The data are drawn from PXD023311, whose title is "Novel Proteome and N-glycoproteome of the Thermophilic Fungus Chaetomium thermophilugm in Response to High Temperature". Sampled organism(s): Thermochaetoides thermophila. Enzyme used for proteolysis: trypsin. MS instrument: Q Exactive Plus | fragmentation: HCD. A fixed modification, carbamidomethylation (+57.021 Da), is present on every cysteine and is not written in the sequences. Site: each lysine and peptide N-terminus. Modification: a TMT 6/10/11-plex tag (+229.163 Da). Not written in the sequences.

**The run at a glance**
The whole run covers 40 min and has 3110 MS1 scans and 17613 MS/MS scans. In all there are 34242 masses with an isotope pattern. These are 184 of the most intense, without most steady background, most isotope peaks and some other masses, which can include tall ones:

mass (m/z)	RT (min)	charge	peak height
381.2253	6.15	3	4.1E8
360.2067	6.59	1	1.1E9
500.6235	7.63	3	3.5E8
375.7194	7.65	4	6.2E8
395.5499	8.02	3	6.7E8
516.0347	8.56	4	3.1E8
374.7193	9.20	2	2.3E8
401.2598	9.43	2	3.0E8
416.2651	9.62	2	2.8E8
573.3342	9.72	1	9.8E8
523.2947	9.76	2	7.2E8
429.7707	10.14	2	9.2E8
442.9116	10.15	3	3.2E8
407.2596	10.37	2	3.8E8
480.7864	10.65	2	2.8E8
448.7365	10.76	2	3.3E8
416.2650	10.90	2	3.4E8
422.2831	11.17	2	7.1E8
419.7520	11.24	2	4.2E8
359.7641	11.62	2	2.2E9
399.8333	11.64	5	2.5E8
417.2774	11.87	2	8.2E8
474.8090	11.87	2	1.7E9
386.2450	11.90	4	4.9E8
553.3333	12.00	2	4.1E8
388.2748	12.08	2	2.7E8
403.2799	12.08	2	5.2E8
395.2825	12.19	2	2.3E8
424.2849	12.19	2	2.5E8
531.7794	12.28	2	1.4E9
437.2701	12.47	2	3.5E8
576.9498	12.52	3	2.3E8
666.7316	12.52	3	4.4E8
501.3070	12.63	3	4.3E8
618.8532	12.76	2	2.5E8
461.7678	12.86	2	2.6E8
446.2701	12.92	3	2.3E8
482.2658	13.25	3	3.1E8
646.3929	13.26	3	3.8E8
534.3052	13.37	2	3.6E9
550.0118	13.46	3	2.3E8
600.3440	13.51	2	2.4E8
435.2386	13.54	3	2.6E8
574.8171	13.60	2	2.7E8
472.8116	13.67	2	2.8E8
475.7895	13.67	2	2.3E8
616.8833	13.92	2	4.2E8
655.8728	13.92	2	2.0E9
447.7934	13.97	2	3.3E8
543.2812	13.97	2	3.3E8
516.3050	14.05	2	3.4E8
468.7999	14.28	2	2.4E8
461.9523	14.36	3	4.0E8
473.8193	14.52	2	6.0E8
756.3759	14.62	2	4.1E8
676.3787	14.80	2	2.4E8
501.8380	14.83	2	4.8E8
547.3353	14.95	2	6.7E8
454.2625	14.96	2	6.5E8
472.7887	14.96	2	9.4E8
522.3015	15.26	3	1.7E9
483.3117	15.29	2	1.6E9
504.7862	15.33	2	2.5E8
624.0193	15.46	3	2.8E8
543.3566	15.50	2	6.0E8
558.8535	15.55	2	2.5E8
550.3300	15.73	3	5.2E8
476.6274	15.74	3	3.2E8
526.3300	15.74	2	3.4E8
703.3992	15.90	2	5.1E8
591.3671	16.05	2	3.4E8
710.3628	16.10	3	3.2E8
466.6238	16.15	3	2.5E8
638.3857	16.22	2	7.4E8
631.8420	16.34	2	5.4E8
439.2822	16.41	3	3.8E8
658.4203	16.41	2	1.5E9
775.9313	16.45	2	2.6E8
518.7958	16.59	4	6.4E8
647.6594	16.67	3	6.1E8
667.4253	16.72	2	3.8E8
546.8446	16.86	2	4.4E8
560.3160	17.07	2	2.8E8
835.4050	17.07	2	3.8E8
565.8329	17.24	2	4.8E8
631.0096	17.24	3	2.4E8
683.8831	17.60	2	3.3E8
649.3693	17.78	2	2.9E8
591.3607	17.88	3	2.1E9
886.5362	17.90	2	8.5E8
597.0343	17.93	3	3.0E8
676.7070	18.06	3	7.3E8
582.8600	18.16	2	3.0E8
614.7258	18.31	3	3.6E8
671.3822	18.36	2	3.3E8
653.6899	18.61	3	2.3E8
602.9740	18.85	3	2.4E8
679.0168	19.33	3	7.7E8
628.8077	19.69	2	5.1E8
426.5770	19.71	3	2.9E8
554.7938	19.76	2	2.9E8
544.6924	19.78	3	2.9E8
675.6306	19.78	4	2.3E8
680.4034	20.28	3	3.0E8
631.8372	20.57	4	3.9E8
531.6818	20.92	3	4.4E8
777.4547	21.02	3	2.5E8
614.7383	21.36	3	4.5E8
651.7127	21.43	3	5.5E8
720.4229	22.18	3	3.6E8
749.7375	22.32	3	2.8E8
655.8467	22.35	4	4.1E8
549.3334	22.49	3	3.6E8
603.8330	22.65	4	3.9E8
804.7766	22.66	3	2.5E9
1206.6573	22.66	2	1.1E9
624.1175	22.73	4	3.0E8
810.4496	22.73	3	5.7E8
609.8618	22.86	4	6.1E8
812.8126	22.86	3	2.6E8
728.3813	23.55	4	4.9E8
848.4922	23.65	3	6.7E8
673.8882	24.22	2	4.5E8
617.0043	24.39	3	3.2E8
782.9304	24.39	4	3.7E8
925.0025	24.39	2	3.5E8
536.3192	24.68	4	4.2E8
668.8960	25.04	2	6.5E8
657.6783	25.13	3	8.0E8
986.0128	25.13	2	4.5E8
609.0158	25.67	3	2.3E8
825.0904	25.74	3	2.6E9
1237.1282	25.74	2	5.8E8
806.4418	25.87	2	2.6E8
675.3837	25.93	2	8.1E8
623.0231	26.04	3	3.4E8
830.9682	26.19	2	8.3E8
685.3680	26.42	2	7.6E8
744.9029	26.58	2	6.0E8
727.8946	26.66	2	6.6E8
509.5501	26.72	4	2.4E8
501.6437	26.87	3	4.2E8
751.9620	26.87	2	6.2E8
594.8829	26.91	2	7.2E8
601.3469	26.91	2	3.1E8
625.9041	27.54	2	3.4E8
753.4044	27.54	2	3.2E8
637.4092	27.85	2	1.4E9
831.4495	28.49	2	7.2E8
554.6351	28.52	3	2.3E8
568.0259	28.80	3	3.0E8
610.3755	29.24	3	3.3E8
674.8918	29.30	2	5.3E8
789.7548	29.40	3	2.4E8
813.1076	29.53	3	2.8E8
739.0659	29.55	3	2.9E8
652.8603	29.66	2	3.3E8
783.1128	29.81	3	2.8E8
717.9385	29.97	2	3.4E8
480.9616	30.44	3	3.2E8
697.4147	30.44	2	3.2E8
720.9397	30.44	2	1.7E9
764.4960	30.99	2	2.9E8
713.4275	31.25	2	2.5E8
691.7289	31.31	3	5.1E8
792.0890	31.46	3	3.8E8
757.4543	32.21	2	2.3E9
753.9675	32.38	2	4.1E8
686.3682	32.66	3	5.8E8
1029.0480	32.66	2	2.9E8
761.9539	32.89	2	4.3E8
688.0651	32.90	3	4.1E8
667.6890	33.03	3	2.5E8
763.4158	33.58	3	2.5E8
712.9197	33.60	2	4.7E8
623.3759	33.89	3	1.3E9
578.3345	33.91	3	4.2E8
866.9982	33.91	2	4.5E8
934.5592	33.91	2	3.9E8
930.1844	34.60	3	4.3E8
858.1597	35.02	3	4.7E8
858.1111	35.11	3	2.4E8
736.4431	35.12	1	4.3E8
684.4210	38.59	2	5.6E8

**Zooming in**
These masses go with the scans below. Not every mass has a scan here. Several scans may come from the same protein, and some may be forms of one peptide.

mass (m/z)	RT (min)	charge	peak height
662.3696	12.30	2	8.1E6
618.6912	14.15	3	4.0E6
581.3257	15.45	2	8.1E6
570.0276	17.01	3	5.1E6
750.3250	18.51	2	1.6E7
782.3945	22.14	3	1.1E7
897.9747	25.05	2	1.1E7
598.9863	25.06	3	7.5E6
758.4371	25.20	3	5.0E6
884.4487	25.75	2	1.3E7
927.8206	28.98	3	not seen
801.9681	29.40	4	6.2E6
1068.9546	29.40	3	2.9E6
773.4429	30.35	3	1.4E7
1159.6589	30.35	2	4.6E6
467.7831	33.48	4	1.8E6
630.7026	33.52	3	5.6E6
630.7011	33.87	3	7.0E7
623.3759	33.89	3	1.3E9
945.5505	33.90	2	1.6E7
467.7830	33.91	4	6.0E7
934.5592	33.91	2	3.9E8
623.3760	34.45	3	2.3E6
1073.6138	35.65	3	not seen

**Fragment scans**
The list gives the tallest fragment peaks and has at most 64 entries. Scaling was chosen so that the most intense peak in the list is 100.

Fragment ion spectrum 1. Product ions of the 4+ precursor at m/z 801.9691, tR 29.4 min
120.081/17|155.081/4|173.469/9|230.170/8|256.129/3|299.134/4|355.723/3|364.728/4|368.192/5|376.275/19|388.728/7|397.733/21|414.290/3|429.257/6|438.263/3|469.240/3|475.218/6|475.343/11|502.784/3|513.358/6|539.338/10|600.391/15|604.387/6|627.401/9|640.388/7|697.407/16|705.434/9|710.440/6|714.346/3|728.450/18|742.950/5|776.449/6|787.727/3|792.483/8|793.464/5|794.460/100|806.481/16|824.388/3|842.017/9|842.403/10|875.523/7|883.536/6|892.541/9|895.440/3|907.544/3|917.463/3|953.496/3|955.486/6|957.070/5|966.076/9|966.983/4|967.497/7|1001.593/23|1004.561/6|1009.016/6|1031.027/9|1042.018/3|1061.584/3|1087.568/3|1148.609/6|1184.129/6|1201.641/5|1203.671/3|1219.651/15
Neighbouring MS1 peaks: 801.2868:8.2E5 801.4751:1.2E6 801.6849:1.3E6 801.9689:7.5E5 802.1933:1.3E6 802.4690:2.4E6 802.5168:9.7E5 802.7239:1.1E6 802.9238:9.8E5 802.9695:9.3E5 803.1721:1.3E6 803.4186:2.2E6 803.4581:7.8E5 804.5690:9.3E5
Peaks accounted for: 1001.593 b15^2; 376.275 y1; 120.081 F immonium; 806.481 y5; 600.391 b7^2; 475.343 y2; 892.541 b13^2; 842.017 b12^2; 966.076 b14^2; 705.434 y4; 792.483 b11^2; 230.170 cleaved tag; 883.536 b13-H2O^2; 604.387 y3; 957.070 b14-H2O^2; 742.950 b10^2; 299.134 PSN internal; 1203.671 y9; 256.129 APS internal
Candidate sequences:
- IETGVLKPGMVVTFAPSNVTTEVK	0.99
Source protein: Elongation factor 1-alpha (CTHT_0012210, G0S136, Chaetomium thermophilum)

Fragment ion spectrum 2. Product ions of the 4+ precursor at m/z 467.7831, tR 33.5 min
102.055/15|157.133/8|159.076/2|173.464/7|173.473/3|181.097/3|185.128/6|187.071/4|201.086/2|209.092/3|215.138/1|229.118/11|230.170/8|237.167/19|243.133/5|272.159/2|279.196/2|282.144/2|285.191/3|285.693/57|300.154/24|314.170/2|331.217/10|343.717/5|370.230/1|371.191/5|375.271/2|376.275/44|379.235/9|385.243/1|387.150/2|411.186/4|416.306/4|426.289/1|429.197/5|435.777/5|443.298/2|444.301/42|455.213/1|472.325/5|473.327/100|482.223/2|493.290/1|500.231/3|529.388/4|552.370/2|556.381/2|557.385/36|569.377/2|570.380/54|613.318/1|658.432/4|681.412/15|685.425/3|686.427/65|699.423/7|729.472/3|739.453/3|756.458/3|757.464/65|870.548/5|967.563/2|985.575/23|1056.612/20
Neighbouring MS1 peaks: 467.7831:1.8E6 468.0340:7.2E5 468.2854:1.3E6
Peaks accounted for: 473.327 y2; 757.464 b5; 686.427 b4; 285.693 y3^2; 570.380 y3; 376.275 y1; 444.301 b2; 557.385 b3; 300.154 AID internal; 985.575 b7; 1056.612 b8; 237.167 y2^2; 681.412 y4-H2O; 102.055 E immonium; 229.118 ID internal; 331.217 b1; 230.170 cleaved tag; 157.133 AI-CO internal; 699.423 y4; 185.128 AI internal; 371.191 AIDA internal; 429.197 EAID internal; 243.133 LE internal; 870.548 b6; 187.071 DA internal; 658.432 a4; 416.306 a2; 529.388 a3; 739.453 b5-H2O; 729.472 a5; 552.370 y3-H2O; 314.170 LEA internal; 159.076 DA-CO internal; 201.086 EA internal; 967.563 b7-H2O; 215.138 LE-CO internal; 426.289 b2-H2O
Candidate sequences:
- TLLEAIDAIEPPK	0.99
Source protein: Elongation factor 1-alpha (CTHT_0012210, G0S136, Chaetomium thermophilum)

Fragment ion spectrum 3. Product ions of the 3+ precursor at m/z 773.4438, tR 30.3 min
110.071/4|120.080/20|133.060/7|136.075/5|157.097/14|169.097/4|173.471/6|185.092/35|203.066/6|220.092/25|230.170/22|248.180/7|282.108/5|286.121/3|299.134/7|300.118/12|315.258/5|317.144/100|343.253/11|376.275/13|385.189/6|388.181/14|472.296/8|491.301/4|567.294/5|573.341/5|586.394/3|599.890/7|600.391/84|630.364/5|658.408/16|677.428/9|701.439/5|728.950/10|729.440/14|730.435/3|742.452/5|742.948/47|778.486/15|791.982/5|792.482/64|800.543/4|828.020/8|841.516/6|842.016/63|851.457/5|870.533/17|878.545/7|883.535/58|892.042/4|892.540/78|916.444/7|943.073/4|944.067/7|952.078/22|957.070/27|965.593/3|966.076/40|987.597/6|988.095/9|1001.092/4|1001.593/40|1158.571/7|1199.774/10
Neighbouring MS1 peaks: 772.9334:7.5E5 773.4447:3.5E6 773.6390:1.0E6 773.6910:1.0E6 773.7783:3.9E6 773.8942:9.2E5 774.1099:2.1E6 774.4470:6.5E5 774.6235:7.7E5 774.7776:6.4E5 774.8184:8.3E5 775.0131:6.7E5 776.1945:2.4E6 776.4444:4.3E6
Against scan 1, the neutral mass is about 886.54 Da lighter. The peaks in common include that scan's b7^2, b10^2, b11^2, b12^2, b13^2, b14^2 and b15^2.
Peaks accounted for: 317.144 y3; 600.391 b7^2; 892.540 b13^2; 792.482 b11^2; 842.016 b12^2; 883.535 b13-H2O^2; 742.948 b10^2; 966.076 b14^2; 1001.593 b15^2; 185.092 PS internal; 957.070 b14-H2O^2; 220.092 y2; 230.170 cleaved tag; 120.080 F immonium; 388.181 y4; 729.440 b5; 157.097 GV internal; 300.118 y3-NH3; 343.253 b1; 1199.774 b7; 677.428 b9^2; 472.296 b2; 133.060 y1; 299.134 y3-H2O; 203.066 y2-NH3; 385.189 PGMV internal; 630.364 b4; 315.258 a1; 701.439 a5; 573.341 b3; 169.097 AP internal; 286.121 PGM internal
Candidate sequences:
- IETGVLKPGMVVTFAPSN	0.99
Source protein: Elongation factor 1-alpha (CTHT_0012210, G0S136, Chaetomium thermophilum)

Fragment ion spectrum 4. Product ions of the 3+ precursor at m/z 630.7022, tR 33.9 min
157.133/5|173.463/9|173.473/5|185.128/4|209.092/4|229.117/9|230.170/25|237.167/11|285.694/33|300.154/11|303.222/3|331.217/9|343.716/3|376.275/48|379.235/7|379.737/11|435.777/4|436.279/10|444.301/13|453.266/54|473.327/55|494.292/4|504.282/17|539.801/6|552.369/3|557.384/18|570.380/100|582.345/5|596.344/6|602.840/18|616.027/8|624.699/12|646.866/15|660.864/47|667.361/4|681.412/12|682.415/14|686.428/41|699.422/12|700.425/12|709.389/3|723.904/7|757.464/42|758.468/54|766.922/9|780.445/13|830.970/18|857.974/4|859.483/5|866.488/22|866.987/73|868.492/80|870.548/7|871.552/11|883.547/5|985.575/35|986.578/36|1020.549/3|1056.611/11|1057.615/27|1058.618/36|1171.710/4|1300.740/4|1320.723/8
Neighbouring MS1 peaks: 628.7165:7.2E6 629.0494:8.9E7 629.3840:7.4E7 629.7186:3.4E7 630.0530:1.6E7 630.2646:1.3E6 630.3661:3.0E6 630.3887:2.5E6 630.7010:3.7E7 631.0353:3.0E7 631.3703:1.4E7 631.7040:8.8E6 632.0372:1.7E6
Peaks accounted for: no assignments
Candidate sequences: no confident match

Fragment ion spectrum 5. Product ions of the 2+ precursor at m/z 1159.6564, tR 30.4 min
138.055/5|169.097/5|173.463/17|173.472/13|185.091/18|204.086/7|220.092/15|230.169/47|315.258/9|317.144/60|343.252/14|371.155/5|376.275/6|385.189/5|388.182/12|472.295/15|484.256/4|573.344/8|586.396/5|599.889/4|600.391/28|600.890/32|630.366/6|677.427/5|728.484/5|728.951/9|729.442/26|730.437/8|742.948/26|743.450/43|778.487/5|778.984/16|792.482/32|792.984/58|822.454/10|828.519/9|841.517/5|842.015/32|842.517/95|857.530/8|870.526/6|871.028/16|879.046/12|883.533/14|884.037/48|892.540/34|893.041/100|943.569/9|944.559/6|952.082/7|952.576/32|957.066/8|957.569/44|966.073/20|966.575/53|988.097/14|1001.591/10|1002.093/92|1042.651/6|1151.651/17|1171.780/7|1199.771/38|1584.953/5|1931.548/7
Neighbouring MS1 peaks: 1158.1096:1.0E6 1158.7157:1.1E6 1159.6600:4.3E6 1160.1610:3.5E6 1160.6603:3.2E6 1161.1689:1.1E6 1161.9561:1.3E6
Same neutral mass as scan 3, in a different charge state and at about the same time. Recurring here: scan 3's b11^2, b12^2, b13^2, b14^2, b15^2, y2, y3 and y4.
Peaks accounted for: 842.517 b6; 317.144 y3; 792.984 b11^2 isotope; 230.169 cleaved tag; 743.450 b10^2 isotope; 1199.771 b7; 892.540 b13^2; 792.482 b11^2; 842.015 b12^2; 742.948 b10^2; 966.073 b14^2; 185.091 PS internal; 472.295 b2; 220.092 y2; 883.533 b13-H2O^2; 343.252 b1; 388.182 y4; 1001.591 b15^2; 315.258 a1; 957.066 b14-H2O^2; 573.344 b3; 1171.780 a7; 630.366 b4; 169.097 AP internal; 385.189 PGMV internal; 677.427 b9^2; 371.155 y4-NH3; 484.256 PGMVV internal
Candidate sequences:
- IETGVLKPGMVVTFAPSN	0.99
Source protein: Elongation factor 1-alpha (CTHT_0012210, G0S136, Chaetomium thermophilum)

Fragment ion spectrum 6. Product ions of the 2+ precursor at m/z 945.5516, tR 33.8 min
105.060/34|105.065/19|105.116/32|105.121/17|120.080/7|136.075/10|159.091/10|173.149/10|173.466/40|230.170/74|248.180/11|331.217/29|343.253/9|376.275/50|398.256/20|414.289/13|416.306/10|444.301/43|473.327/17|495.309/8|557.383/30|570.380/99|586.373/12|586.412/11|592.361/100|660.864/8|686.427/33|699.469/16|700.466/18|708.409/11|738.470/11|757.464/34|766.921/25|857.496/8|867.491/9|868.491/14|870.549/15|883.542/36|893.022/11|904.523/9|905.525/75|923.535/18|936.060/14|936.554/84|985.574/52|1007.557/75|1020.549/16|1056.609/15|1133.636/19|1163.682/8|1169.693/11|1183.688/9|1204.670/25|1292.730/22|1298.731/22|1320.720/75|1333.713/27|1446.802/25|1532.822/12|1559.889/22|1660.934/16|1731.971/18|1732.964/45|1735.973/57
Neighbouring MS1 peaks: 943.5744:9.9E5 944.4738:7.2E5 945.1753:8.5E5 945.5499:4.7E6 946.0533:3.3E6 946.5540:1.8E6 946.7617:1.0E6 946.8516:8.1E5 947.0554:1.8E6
Against scan 2, this peptide measures about 21.99 Da heavier. The peaks in common include scan 2's b4, b5, b6, b7, b8, y1, y2 and y3.
Peaks accounted for: 570.380 y3; 1320.720 b10; 905.525 y6; 230.170 cleaved tag; 985.574 b7; 376.275 y1; 444.301 b2; 757.464 b5; 686.427 b4; 557.383 b3; 331.217 b1; 1333.713 y10; 1204.670 y9; 1446.802 y11; 1292.730 a10; 1559.889 y12; 1133.636 y8; 473.327 y2; 1020.549 y7; 1056.609 b8; 870.549 b6; 1169.693 b9; 416.306 a2
Candidate sequences:
- TLLEAIDAIEPPK with a sodium ion in place of a proton (+21.982 Da) (unlocalised)	0.90
Source protein: Elongation factor 1-alpha (CTHT_0012210, G0S136, Chaetomium thermophilum)

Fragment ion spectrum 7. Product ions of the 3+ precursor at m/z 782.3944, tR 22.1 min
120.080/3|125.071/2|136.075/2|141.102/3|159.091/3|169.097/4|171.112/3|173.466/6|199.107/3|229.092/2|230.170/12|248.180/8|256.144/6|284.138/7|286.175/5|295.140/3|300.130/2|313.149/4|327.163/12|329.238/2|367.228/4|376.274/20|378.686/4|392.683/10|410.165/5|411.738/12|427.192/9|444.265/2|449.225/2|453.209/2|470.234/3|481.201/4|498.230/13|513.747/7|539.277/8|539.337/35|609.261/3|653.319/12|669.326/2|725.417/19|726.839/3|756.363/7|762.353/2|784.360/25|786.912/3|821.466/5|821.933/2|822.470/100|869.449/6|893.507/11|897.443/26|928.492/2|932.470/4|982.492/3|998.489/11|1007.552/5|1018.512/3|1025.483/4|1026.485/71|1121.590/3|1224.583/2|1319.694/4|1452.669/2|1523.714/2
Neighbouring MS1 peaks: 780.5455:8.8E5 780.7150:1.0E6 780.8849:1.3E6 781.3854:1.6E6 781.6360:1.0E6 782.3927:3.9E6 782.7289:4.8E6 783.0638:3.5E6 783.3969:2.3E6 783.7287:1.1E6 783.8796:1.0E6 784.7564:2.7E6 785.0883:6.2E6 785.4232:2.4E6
Peaks accounted for: 822.470 y4; 1026.485 b7; 539.337 y2; 897.443 b6; 784.360 b5; 376.274 y1; 725.417 y3; 498.230 PTNNA internal; 653.319 b4; 411.738 y4^2; 327.163 b4^2; 230.170 cleaved tag; 998.489 a7; 893.507 y5; 392.683 b5^2; 427.192 PTNN internal; 539.277 b3; 756.363 a5; 284.138 PW internal; 513.747 b7^2; 256.144 PW-CO internal; 869.449 a6; 1007.552 y6; 313.149 PTN internal; 367.228 b1; 169.097 AP internal; 1319.694 y9; 199.107 PT internal; 726.839 b11^2; 295.140 PTN-H2O internal; 159.091 W immonium; 171.112 PT-CO internal; 1121.590 y7; 141.102 AP-CO internal; 762.353 b12^2; 229.092 NN internal; 1523.714 b12; 136.075 Y immonium; 300.130 NNA internal; 1452.669 b11; 1224.583 b9; 449.225 b6^2
Candidate sequences:
- HGDNMLEPTNNAPWYK	0.99
Source protein: Elongation factor 1-alpha (CTHT_0012210, G0S136, Chaetomium thermophilum)

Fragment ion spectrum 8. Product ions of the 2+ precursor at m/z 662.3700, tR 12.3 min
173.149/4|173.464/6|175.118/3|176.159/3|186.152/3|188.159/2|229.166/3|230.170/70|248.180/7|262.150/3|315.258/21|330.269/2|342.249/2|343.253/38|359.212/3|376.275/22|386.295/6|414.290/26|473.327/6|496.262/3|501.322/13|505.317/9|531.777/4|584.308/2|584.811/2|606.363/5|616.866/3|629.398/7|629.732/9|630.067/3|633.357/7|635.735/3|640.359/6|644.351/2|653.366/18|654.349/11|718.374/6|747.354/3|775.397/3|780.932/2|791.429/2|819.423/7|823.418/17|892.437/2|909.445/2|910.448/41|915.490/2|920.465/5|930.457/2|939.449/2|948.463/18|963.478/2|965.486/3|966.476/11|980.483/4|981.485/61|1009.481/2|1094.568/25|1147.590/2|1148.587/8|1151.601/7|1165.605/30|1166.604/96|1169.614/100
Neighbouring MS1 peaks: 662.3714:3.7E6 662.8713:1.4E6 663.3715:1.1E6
Peaks accounted for: 230.170 cleaved tag; 981.485 y7; 910.448 y6; 343.253 b1; 414.290 b2; 376.275 y1; 315.258 a1; 948.463 b7; 653.366 p-H2O^2; 823.418 y5; 501.322 b3; 505.317 y2; 819.423 b6; 473.327 a3; 718.374 b5; 386.295 a2; 606.363 y3; 920.465 a7; 892.437 y6-H2O; 791.429 a6; 963.478 y7-H2O; 930.457 b7-H2O
Candidate sequences:
- LASCGTEK	0.99
Source protein: CTLH domain-containing protein (CTHT_0061820, G0SFF1, Chaetomium thermophilum)

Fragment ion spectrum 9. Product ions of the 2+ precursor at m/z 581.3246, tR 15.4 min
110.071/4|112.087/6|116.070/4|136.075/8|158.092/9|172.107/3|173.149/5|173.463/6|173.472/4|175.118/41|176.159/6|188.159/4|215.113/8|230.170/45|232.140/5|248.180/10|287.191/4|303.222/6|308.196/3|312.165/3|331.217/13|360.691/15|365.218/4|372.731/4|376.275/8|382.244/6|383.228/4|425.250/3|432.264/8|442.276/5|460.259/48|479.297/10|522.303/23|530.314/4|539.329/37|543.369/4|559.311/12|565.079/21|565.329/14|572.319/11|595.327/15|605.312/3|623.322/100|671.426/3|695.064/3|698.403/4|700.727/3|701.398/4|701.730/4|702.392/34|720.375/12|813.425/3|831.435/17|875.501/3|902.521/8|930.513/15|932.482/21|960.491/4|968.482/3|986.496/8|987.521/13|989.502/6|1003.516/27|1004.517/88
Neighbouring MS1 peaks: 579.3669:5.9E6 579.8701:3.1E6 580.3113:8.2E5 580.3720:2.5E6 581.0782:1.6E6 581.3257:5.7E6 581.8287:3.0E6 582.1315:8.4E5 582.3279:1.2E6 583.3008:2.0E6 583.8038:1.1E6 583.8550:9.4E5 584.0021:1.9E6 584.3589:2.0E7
Peaks accounted for: 623.322 b3; 460.259 b2; 230.170 cleaved tag; 175.118 y1; 539.329 y5; 702.392 y6; 522.303 y5-NH3; 831.435 y7; 595.327 a3; 930.513 b6; 331.217 b1; 720.375 b4; 572.319 p-H2O^2; 158.092 y1-NH3; 432.264 a2; 136.075 Y immonium; 902.521 a6; 215.113 y2-NH3; 303.222 a1; 112.087 R-NH3 immonium; 232.140 y2; 442.276 y4; 365.218 PPLG internal; 308.196 PPL internal; 425.250 y4-NH3; 813.425 y7-H2O; 605.312 b3-H2O
Candidate sequences:
- TEYPPLGR	0.99
Source protein: Elongation factor 1-alpha (CTHT_0012210, G0S136, Chaetomium thermophilum)

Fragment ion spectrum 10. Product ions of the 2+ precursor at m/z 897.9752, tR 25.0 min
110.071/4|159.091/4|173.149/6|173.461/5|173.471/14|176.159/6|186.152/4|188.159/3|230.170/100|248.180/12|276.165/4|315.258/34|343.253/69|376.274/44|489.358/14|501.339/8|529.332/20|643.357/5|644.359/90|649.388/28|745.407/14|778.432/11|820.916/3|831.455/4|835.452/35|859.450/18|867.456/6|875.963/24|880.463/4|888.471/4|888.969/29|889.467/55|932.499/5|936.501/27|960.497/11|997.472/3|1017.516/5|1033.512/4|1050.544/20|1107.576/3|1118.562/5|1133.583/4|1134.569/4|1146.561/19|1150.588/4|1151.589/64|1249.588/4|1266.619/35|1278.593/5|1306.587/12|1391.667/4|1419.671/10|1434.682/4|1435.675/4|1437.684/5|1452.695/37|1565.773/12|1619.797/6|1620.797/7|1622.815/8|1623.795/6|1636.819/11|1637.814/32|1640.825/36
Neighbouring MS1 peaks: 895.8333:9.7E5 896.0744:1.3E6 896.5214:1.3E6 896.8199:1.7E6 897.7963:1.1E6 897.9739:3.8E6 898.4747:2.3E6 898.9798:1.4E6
Peaks accounted for: 230.170 cleaved tag; 644.359 b3; 343.253 b1; 1151.589 y8; 889.467 p-NH3^2; 376.274 y1; 1452.695 y10; 1266.619 y9; 835.452 y5; 315.258 a1; 888.969 p-H2O^2; 649.388 y3; 936.501 y6; 1050.544 y7; 529.332 b2; 1146.561 b8; 859.450 b5; 745.407 b4; 489.358 y2; 1306.587 b9; 778.432 y4; 960.497 b6; 1419.671 b10; 501.339 a2; 1278.593 a9; 1017.516 b7; 1118.562 a8; 932.499 a6; 1435.675 y10-NH3; 159.091 W immonium; 1249.588 y9-NH3; 831.455 a5; 1134.569 y8-NH3; 1434.682 y10-H2O; 1033.512 y7-NH3; 1133.583 y8-H2O
Candidate sequences:
- LWDTNTGECLK	0.99
Source protein: CTLH domain-containing protein (CTHT_0061820, G0SFF1, Chaetomium thermophilum)

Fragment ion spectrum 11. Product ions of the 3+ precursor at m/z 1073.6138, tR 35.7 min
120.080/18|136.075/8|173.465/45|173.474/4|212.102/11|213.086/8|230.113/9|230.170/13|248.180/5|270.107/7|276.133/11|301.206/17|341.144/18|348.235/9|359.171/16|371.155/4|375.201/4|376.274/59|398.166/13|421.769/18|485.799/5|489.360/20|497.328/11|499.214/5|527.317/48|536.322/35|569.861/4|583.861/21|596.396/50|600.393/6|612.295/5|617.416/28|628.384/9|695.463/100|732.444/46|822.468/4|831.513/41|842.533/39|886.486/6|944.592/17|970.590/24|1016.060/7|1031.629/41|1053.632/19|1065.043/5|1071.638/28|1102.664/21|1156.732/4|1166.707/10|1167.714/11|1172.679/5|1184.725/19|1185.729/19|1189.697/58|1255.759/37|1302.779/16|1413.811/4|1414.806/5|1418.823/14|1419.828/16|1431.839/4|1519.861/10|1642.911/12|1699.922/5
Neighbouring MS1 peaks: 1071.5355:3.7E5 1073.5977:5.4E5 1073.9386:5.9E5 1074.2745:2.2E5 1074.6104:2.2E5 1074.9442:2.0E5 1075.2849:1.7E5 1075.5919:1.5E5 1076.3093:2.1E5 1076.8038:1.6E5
Peaks accounted for: 695.463 b5; 376.274 y1; 1189.697 y9; 596.396 b4; 732.444 y4; 1031.629 y7; 831.513 y5; 842.533 b6; 1255.759 b10; 1071.638 b8; 617.416 y3; 970.590 b7; 1102.664 y8; 489.360 y2; 1185.729 b9 isotope; 1184.725 b9; 1053.632 b8-H2O; 341.144 PDQ internal; 120.080 F immonium; 944.592 y6; 301.206 b1; 1419.828 b11 isotope; 1302.779 y10; 1418.823 b11; 398.166 GPDQ internal; 230.170 cleaved tag; 1642.911 y13; 497.328 b3; 276.133 FQ internal; 212.102 QT-H2O internal; 1167.714 b9-H2O isotope; 1519.861 b12; 1166.707 b9-H2O; 230.113 QT internal; 213.086 PD internal; 136.075 Y immonium; 270.107 GPD internal; 600.393 y3-NH3; 1172.679 y9-NH3; 612.295 PDQLSA internal; 1414.806 y11-NH3 isotope; 371.155 TGPD internal; 1156.732 a9; 375.201 VFQ internal; 1413.811 y11-NH3
Candidate sequences:
- APVVVFQTLAYTGPDQLSASLVDQIK	0.90
Source protein: ABM domain-containing protein (CTHT_0059840, G0SEV5, Chaetomium thermophilum)

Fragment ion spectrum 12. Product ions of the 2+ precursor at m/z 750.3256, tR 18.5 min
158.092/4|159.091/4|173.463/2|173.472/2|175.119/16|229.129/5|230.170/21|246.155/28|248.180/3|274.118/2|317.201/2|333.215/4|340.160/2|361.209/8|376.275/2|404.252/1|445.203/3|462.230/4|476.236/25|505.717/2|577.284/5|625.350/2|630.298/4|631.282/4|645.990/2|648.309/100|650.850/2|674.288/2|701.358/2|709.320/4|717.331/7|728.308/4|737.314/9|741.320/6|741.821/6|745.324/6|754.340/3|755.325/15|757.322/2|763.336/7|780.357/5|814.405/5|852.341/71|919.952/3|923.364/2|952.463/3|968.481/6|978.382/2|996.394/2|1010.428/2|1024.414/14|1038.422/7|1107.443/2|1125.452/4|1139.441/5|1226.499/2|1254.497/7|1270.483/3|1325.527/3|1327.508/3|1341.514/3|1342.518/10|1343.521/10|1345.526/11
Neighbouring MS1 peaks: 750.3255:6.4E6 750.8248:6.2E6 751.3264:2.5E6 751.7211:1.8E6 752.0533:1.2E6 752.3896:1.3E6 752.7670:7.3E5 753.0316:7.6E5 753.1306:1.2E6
Peaks accounted for: 648.309 y5; 852.341 b5; 246.155 y2; 476.236 b2; 230.170 cleaved tag; 175.119 y1; 1024.414 y8; 737.314 b4; 361.209 b1; 763.336 y6; 1038.422 b6; 1254.497 b8; 741.821 p-H2O^2 isotope; 745.324 y6-H2O; 741.320 p-H2O^2; 1139.441 y9; 577.284 b3; 229.129 y2-NH3; 333.215 a1; 709.320 a4; 158.092 y1-NH3; 631.282 y5-NH3; 159.091 W immonium; 462.230 y4; 1125.452 b7; 630.298 y5-H2O; 1325.527 b9; 445.203 y4-NH3; 923.364 y7; 1226.499 a8; 1107.443 b7-H2O; 274.118 WS internal; 1010.428 a6
Candidate sequences:
- MDTCN(deam)WSEAR	0.99
Source protein: Elongation factor 1-alpha (CTHT_0012210, G0S136, Chaetomium thermophilum)

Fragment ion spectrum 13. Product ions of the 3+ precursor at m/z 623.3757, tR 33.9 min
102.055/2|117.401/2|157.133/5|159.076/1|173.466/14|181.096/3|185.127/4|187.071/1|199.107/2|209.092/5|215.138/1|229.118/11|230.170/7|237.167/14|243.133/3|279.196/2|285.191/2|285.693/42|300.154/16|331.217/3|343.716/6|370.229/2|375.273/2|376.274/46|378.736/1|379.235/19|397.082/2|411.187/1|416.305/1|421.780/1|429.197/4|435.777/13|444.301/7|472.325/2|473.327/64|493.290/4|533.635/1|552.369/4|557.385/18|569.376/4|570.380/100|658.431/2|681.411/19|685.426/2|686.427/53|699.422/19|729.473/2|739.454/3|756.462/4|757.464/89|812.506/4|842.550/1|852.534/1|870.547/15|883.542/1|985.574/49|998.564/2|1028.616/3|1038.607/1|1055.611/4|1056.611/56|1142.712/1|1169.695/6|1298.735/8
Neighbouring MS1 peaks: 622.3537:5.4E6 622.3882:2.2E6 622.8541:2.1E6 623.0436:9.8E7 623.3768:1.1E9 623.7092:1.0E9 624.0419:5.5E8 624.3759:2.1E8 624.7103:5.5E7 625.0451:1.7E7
Same neutral mass as scan 2, at another charge and at about the same time. The peaks in common include scan 2's b7, b8, y1, y2, y2^2, y3, y3^2 and y4.
Peaks accounted for: 570.380 y3; 757.464 b5; 473.327 y2; 1056.611 b8; 686.427 b4; 985.574 b7; 376.274 y1; 285.693 y3^2; 699.422 y4; 681.411 y4-H2O; 557.385 b3; 300.154 AID internal; 870.547 b6; 237.167 y2^2; 229.118 ID internal; 1298.735 b10; 230.170 cleaved tag; 444.301 b2; 1169.695 b9; 157.133 AI-CO internal; 185.127 AI internal; 552.369 y3-H2O; 812.506 y5; 429.197 EAID internal; 243.133 LE internal; 739.454 b5-H2O; 331.217 b1; 1028.616 a8; 729.473 a5; 658.431 a4; 998.564 y7; 102.055 E immonium; 416.305 a2; 159.076 DA-CO internal; 842.550 a6; 187.071 DA internal; 852.534 b6-H2O; 883.542 y6; 215.138 LE-CO internal; 1038.607 b8-H2O
Candidate sequences:
- TLLEAIDAIEPPK	0.99
Source protein: Elongation factor 1-alpha (CTHT_0012210, G0S136, Chaetomium thermophilum)

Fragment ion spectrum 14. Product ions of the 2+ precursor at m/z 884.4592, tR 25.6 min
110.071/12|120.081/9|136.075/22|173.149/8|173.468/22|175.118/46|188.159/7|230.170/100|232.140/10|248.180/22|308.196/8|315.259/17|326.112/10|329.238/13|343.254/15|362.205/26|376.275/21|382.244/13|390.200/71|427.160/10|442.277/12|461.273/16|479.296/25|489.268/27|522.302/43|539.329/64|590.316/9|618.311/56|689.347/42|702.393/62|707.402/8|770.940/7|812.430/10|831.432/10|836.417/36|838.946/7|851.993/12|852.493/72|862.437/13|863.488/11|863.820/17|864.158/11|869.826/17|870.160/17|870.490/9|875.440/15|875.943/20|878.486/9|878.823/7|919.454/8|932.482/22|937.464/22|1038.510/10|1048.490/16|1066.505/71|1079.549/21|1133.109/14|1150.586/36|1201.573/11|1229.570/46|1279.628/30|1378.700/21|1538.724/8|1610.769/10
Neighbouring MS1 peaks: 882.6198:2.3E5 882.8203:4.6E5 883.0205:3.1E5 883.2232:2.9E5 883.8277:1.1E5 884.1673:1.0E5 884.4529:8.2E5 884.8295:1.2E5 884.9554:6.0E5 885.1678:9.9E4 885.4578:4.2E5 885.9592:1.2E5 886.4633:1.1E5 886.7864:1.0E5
Against scan 9, this peptide measures about 606.27 Da heavier. The peaks in common include scan 9's y1, y2, y4, y5, y6 and y7. Shifted by that mass: that scan's b2 to 1066.505 (b7 here), b3 to 1229.570 (b8 here).
Peaks accounted for: 230.170 cleaved tag; 1066.505 b7; 390.200 b1; 539.329 y5; 702.393 y6; 618.311 b3; 1229.570 b8; 175.118 y1; 522.302 y5-NH3; 689.347 b4; 836.417 b5; 1150.586 y10; 1279.628 y11; 489.268 b2; 362.205 a1; 937.464 b6; 932.482 y8; 136.075 Y immonium; 1378.700 y12; 1079.549 y9; 875.943 p-NH3^2; 461.273 a2; 1048.490 b7-H2O; 875.440 p-H2O^2; 442.277 y4; 1201.573 a8; 1038.510 a7; 232.140 y2; 831.432 y7; 590.316 a3; 120.081 F immonium; 308.196 PPL internal; 919.454 b6-H2O
Candidate sequences:
- CVEAFTEYPPLGR	0.90
Source protein: Elongation factor 1-alpha (CTHT_0012210, G0S136, Chaetomium thermophilum)

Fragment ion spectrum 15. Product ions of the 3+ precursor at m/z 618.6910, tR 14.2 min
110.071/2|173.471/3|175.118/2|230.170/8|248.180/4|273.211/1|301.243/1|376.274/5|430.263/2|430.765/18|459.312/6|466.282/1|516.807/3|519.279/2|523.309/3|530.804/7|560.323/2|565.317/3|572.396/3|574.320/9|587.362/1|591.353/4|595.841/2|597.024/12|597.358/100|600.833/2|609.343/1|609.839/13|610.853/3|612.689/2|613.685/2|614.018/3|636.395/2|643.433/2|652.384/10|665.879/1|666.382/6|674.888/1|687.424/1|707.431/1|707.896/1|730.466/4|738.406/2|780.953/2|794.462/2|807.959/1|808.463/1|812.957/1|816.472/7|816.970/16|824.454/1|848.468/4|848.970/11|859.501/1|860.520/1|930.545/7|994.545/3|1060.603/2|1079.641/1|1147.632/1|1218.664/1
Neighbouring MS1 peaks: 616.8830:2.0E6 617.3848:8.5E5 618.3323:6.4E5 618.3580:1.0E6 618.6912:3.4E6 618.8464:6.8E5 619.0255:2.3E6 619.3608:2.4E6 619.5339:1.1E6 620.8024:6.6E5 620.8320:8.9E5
Peaks accounted for: 597.358 p-CH4SO^3; 430.765 b4^2; 609.839 b8^2; 574.320 b7^2; 230.170 cleaved tag; 530.804 b6^2; 930.545 y7-CH4SO; 459.312 y2-CH4SO; 666.382 b9^2; 376.274 y1; 730.466 y5-CH4SO; 572.396 y3-CH4SO; 523.309 y2; 994.545 y7; 565.317 b7-H2O^2; 600.833 b8-H2O^2; 643.433 y4-CH4SO; 612.689 p-H2O^3; 636.395 y3; 794.462 y5; 1060.603 b6; 1218.664 b8; 466.282 b5^2; 860.520 b4; 859.501 y6-CH4SO; 707.431 y4; 1147.632 b7
Candidate sequences:
- SKADAESAIM(ox)K	0.99
Source protein: ABM domain-containing protein (CTHT_0059840, G0SEV5, Chaetomium thermophilum)

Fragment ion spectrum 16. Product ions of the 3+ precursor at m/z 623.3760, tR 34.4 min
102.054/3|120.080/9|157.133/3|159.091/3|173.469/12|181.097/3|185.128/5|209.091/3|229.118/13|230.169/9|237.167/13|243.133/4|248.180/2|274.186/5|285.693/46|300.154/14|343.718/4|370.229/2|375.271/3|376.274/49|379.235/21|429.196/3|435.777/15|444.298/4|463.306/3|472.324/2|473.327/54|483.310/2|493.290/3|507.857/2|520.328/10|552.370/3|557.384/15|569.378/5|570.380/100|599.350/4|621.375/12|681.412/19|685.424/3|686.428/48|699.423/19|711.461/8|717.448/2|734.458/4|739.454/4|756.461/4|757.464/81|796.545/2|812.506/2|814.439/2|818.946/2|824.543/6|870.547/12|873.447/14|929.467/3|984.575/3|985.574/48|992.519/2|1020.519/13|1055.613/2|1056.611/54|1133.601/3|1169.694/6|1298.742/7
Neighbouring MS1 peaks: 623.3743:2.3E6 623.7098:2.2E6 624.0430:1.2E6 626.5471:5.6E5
The same precursor as scan 13. The peaks in common include scan 13's b10, y1, y2, y2^2, y3, y3^2, y4 and y5.
Peaks accounted for: 570.380 y3; 757.464 b5; 1056.611 b8; 473.327 y2; 376.274 y1; 686.428 b4; 985.574 b7; 285.693 y3^2; 681.412 y4-H2O; 699.423 y4; 557.384 b3; 300.154 AID internal; 229.118 ID internal; 237.167 y2^2; 870.547 b6; 230.169 cleaved tag; 1298.742 b10; 1169.694 b9; 185.128 AI internal; 739.454 b5-H2O; 444.298 b2; 243.133 LE internal; 157.133 AI-CO internal; 429.196 EAID internal; 552.370 y3-H2O; 102.054 E immonium; 812.506 y5
Candidate sequences:
- TLLEAIDAIEPPK	0.99
Source protein: Elongation factor 1-alpha (CTHT_0012210, G0S136, Chaetomium thermophilum)

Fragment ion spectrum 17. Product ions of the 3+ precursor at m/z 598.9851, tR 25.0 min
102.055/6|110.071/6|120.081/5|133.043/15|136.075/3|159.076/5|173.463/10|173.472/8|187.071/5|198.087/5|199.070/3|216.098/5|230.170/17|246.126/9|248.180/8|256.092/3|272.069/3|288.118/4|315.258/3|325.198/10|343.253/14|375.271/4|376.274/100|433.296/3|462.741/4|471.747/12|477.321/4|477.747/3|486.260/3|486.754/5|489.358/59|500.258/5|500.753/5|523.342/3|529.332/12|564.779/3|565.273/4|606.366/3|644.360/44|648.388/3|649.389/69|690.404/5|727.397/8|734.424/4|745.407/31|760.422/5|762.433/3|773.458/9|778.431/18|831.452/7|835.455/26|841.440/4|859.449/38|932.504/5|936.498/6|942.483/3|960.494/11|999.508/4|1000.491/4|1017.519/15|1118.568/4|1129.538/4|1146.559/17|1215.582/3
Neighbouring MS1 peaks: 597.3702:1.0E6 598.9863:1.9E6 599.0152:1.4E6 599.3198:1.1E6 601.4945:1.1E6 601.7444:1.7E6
The same neutral mass as scan 10, at another charge and at about the same time. The peaks in common include that scan's b7, b8, y1, y2, y3, y4, y5 and y6.
Peaks accounted for: 376.274 y1; 649.389 y3; 489.358 y2; 644.360 b3; 859.449 b5; 745.407 b4; 835.455 y5; 778.431 y4; 230.170 cleaved tag; 1146.559 b8; 133.043 C(cam) immonium; 1017.519 b7; 343.253 b1; 529.332 b2; 960.494 b6; 325.198 y3^2; 727.397 b4-H2O; 831.452 a5; 102.055 E immonium; 936.498 y6; 187.071 GE internal; 760.422 y4-H2O; 198.087 TN-H2O internal; 216.098 TN internal; 159.076 TG internal; 932.504 a6; 1000.491 b7-NH3; 1118.568 a8; 841.440 b5-H2O; 1129.538 b8-NH3; 288.118 TGE internal; 999.508 b7-H2O; 315.258 a1; 942.483 b6-H2O
Candidate sequences:
- LWDTNTGECLK	0.99
Source protein: CTLH domain-containing protein (CTHT_0061820, G0SFF1, Chaetomium thermophilum)

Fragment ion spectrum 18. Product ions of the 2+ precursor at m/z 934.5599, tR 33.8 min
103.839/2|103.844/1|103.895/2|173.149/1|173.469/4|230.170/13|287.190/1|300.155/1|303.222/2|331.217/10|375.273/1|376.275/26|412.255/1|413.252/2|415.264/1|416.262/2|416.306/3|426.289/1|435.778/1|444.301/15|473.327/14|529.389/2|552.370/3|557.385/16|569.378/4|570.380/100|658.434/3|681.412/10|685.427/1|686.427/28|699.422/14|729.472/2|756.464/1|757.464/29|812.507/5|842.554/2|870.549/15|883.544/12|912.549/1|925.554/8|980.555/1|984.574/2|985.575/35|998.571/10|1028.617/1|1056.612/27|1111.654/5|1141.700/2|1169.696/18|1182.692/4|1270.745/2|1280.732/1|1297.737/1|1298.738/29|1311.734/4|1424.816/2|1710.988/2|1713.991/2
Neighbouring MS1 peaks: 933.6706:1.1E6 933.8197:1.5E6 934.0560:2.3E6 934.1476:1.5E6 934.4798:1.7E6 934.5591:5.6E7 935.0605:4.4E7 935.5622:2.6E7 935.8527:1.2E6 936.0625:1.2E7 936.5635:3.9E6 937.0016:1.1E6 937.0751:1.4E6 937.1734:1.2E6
The same neutral mass as scan 13, at another charge and at about the same time. The peaks in common include scan 13's b10, y1, y2, y3, y4, y5, y6 and y7.
Peaks accounted for: 570.380 y3; 985.575 b7; 1298.738 b10; 757.464 b5; 686.427 b4; 1056.612 b8; 376.275 y1; 1169.696 b9; 557.385 b3; 870.549 b6; 444.301 b2; 473.327 y2; 699.422 y4; 230.170 cleaved tag; 883.544 y6; 331.217 b1; 998.571 y7; 681.412 y4-H2O; 925.554 p-H2O^2; 1111.654 y8; 812.507 y5; 1182.692 y9; 1311.734 y10; 658.434 a4; 416.306 a2; 552.370 y3-H2O; 842.554 a6; 529.389 a3; 1424.816 y11; 303.222 a1; 729.472 a5; 1141.700 a9; 1270.745 a10; 300.155 AID internal; 1280.732 b10-H2O; 1028.617 a8; 426.289 b2-H2O; 980.555 y7-H2O
Candidate sequences:
- TLLEAIDAIEPPK	0.99
Source protein: Elongation factor 1-alpha (CTHT_0012210, G0S136, Chaetomium thermophilum)

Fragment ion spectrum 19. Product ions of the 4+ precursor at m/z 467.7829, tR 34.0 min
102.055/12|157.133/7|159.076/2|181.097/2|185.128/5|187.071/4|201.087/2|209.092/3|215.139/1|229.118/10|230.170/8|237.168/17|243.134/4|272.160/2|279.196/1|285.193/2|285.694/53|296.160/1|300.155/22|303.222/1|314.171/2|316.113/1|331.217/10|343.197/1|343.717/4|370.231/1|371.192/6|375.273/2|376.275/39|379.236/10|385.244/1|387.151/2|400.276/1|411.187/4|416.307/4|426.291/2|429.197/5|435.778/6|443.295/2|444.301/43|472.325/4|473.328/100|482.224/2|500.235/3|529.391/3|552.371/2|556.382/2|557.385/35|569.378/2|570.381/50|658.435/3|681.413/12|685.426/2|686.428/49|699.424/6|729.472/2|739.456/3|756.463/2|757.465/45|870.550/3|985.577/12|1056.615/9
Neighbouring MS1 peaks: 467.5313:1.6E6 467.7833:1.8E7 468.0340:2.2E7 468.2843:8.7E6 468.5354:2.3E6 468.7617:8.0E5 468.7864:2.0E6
The same precursor as scan 2. The peaks in common include that scan's b7, b8, y1, y2, y2^2, y3, y3^2 and y4.
Peaks accounted for: 473.328 y2; 285.694 y3^2; 570.381 y3; 686.428 b4; 757.465 b5; 444.301 b2; 376.275 y1; 557.385 b3; 300.155 AID internal; 237.168 y2^2; 985.577 b7; 681.413 y4-H2O; 102.055 E immonium; 331.217 b1; 229.118 ID internal; 1056.615 b8; 230.170 cleaved tag; 157.133 AI-CO internal; 371.192 AIDA internal; 699.424 y4; 185.128 AI internal; 429.197 EAID internal; 416.307 a2; 243.134 LE internal; 187.071 DA internal; 658.435 a4; 529.391 a3; 870.550 b6; 739.456 b5-H2O; 552.371 y3-H2O; 729.472 a5; 426.291 b2-H2O; 159.076 DA-CO internal; 314.171 LEA internal; 201.087 EA internal; 296.160 LEA-H2O internal; 303.222 a1; 215.139 LE-CO internal
Candidate sequences:
- TLLEAIDAIEPPK	0.99
Source protein: Elongation factor 1-alpha (CTHT_0012210, G0S136, Chaetomium thermophilum)

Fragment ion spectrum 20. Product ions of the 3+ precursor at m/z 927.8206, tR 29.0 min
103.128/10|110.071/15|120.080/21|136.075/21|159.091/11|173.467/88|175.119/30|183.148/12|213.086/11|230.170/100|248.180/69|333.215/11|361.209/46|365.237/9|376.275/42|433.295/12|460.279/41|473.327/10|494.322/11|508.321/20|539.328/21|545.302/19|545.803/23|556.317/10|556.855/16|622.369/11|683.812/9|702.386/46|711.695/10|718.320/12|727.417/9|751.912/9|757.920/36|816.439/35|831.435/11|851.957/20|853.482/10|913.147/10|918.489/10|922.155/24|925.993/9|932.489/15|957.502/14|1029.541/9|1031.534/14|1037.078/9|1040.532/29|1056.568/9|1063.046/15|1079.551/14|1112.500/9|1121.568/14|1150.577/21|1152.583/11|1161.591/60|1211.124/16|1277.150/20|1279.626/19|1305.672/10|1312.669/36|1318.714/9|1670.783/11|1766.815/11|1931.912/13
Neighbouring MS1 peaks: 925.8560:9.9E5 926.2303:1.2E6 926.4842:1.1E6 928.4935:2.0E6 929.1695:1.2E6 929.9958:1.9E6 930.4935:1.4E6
Relative to scan 14, this peptide measures about 1013.54 Da heavier. The peaks in common include scan 14's y1, y5, y6, y7, y8, y9, y10 and y11.
Peaks accounted for: 230.170 cleaved tag; 1161.591 y18^2; 702.386 y6; 361.209 b1; 460.279 b2; 816.439 b10^2; 175.119 y1; 1040.532 b14^2; 922.155 p-NH3^3; 539.328 y5; 136.075 Y immonium; 1150.577 y10; 120.080 F immonium; 508.321 b5^2; 851.957 b11^2; 1279.626 y11; 556.855 b6^2; 1211.124 y19^2; 932.489 y8; 1079.551 y9; 1031.534 b14-H2O^2; 1766.815 y15; 831.435 y7; 1152.583 y18-H2O^2; 622.369 b7^2; 333.215 a1; 751.912 b9^2
Candidate sequences:
- MVPTKPMCVEAFTEYPPLGR	0.99
Source protein: Elongation factor 1-alpha (CTHT_0012210, G0S136, Chaetomium thermophilum)

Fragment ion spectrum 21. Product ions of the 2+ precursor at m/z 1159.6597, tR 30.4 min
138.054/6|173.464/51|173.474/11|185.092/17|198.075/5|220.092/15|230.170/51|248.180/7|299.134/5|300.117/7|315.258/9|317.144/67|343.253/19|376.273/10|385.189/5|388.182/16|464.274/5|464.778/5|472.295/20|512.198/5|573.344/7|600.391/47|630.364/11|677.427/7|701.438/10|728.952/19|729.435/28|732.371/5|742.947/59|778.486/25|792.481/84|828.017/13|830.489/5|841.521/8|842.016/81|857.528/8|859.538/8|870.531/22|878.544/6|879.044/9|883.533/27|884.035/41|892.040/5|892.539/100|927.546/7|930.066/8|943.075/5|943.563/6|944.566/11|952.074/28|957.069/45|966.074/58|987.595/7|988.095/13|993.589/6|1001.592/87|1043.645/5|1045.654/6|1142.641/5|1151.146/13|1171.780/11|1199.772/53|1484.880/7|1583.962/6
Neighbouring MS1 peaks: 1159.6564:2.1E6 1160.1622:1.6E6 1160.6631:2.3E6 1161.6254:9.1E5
The same neutral mass as scan 3, at another charge and at about the same time. The peaks in common include that scan's b11^2, b12^2, b13^2, b14^2, b15^2, y2, y3 and y4.
Peaks accounted for: 892.539 b13^2; 1001.592 b15^2; 792.481 b11^2; 842.016 b12^2; 317.144 y3; 742.947 b10^2; 966.074 b14^2; 1199.772 b7; 230.170 cleaved tag; 957.069 b14-H2O^2; 884.035 b13-H2O^2 isotope; 729.435 b5; 883.533 b13-H2O^2; 472.295 b2; 343.253 b1; 185.092 PS internal; 388.182 y4; 220.092 y2; 1151.146 p-NH3^2; 630.364 b4; 1171.780 a7; 701.438 a5; 315.258 a1; 677.427 b9^2; 573.344 b3; 1484.880 b10; 300.117 y3-NH3; 1583.962 b11; 299.134 y3-H2O; 385.189 PGMV internal
Candidate sequences:
- IETGVLKPGMVVTFAPSN	0.99
Source protein: Elongation factor 1-alpha (CTHT_0012210, G0S136, Chaetomium thermophilum)

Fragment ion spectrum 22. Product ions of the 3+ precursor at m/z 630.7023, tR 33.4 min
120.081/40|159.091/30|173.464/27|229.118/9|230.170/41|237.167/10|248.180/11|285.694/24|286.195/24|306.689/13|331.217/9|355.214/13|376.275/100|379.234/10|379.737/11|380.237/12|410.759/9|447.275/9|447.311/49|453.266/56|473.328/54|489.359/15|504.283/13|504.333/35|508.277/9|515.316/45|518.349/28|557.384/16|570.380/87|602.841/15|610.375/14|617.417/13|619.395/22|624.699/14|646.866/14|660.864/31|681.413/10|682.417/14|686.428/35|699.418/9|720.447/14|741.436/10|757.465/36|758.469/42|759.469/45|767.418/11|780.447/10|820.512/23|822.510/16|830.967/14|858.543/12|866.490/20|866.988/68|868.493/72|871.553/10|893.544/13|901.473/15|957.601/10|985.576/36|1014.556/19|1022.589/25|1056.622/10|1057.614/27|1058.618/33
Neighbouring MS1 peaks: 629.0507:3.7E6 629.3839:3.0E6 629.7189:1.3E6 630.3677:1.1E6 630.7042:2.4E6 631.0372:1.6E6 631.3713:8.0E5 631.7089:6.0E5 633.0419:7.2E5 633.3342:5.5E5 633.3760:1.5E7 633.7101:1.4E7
Peaks accounted for: no assignments
Candidate sequences: none found

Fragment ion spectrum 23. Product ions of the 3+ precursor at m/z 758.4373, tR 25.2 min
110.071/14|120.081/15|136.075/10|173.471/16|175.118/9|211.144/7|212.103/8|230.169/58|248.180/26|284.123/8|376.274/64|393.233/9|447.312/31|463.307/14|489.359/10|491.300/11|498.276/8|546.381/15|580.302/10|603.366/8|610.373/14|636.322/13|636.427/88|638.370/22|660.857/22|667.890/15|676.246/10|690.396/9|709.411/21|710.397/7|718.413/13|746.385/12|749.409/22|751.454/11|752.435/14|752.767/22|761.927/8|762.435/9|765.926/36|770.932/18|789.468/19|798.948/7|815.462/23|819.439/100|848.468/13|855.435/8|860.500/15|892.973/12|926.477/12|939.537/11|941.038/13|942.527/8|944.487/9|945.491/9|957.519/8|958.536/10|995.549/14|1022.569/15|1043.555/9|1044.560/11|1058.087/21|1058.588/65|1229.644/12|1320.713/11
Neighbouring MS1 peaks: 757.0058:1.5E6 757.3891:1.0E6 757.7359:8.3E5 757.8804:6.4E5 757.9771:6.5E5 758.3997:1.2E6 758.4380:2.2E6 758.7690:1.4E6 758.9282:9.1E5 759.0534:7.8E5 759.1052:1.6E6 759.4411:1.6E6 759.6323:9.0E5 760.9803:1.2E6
Peaks accounted for: 819.439 b10^2; 636.427 y3; 376.274 y1; 230.169 cleaved tag; 749.409 b4; 752.767 p-NH3^3; 709.411 b8-H2O^2; 120.081 F immonium; 667.890 b7^2; 752.435 p-H2O^3; 941.038 y12^2; 718.413 b8^2; 636.322 b3; 848.468 b5; 892.973 b11^2; 751.454 y4; 939.537 y6; 489.359 y2; 136.075 Y immonium; 393.233 b1; 762.435 b9^2 isotope; 761.927 b9^2; 603.366 b6^2
Candidate sequences:
- YNEIVKETSN(deam)FIK	0.99
Source protein: Elongation factor 1-alpha (CTHT_0012210, G0S136, Chaetomium thermophilum)

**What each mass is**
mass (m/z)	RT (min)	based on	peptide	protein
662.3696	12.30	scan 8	LASCGTEK	CTLH domain-containing protein (G0SFF1)
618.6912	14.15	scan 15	SKADAESAIM(ox)K	ABM domain-containing protein (G0SEV5)
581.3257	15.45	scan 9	TEYPPLGR	Elongation factor 1-alpha (G0S136)
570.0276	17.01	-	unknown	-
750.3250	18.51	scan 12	MDTCN(deam)WSEAR	Elongation factor 1-alpha (G0S136)
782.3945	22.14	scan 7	HGDNMLEPTNNAPWYK	Elongation factor 1-alpha (G0S136)
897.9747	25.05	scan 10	LWDTNTGECLK	CTLH domain-containing protein (G0SFF1)
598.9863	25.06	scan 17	LWDTNTGECLK	CTLH domain-containing protein (G0SFF1)
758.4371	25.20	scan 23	YNEIVKETSN(deam)FIK	Elongation factor 1-alpha (G0S136)
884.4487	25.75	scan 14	CVEAFTEYPPLGR	Elongation factor 1-alpha (G0S136)
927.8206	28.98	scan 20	MVPTKPMCVEAFTEYPPLGR	Elongation factor 1-alpha (G0S136)
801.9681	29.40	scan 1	IETGVLKPGMVVTFAPSNVTTEVK	Elongation factor 1-alpha (G0S136)
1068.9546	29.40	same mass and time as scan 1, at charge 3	IETGVLKPGMVVTFAPSNVTTEVK	Elongation factor 1-alpha (G0S136)
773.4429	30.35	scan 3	IETGVLKPGMVVTFAPSN	Elongation factor 1-alpha (G0S136)
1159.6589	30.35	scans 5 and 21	IETGVLKPGMVVTFAPSN	Elongation factor 1-alpha (G0S136)
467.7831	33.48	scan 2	TLLEAIDAIEPPK	Elongation factor 1-alpha (G0S136)
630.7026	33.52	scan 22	unknown	-
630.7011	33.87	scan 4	unknown	-
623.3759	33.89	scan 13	TLLEAIDAIEPPK	Elongation factor 1-alpha (G0S136)
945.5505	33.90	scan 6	TLLEAIDAIEPPK with a sodium ion in place of a proton (+21.982 Da) (unlocalised)	Elongation factor 1-alpha (G0S136)
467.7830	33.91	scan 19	TLLEAIDAIEPPK	Elongation factor 1-alpha (G0S136)
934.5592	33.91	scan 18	TLLEAIDAIEPPK	Elongation factor 1-alpha (G0S136)
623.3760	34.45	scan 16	TLLEAIDAIEPPK	Elongation factor 1-alpha (G0S136)
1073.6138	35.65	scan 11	APVVVFQTLAYTGPDQLSASLVDQIK	ABM domain-containing protein (G0SEV5)

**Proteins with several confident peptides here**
- Scans 1, 2, 3, 5, 6, 7, 9, 12, 13, 14, 16, 18, 19, 20, 21 and 23: 9 peptides of Elongation factor 1-alpha (CTHT_0012210, G0S136, Chaetomium thermophilum). These scans cover residues 156-178, 196-211, 226-238, 266-289 and 403-422 of its 460 residues.
- Scans 8, 10 and 17: 2 peptides of CTLH domain-containing protein (CTHT_0061820, G0SFF1, Chaetomium thermophilum). These scans cover residues 497-504 and 551-561 of its 797 residues.
- Scans 11 and 15: 2 peptides of ABM domain-containing protein (CTHT_0059840, G0SEV5, Chaetomium thermophilum). These scans cover residues 2-27 and 159-169 of its 191 residues.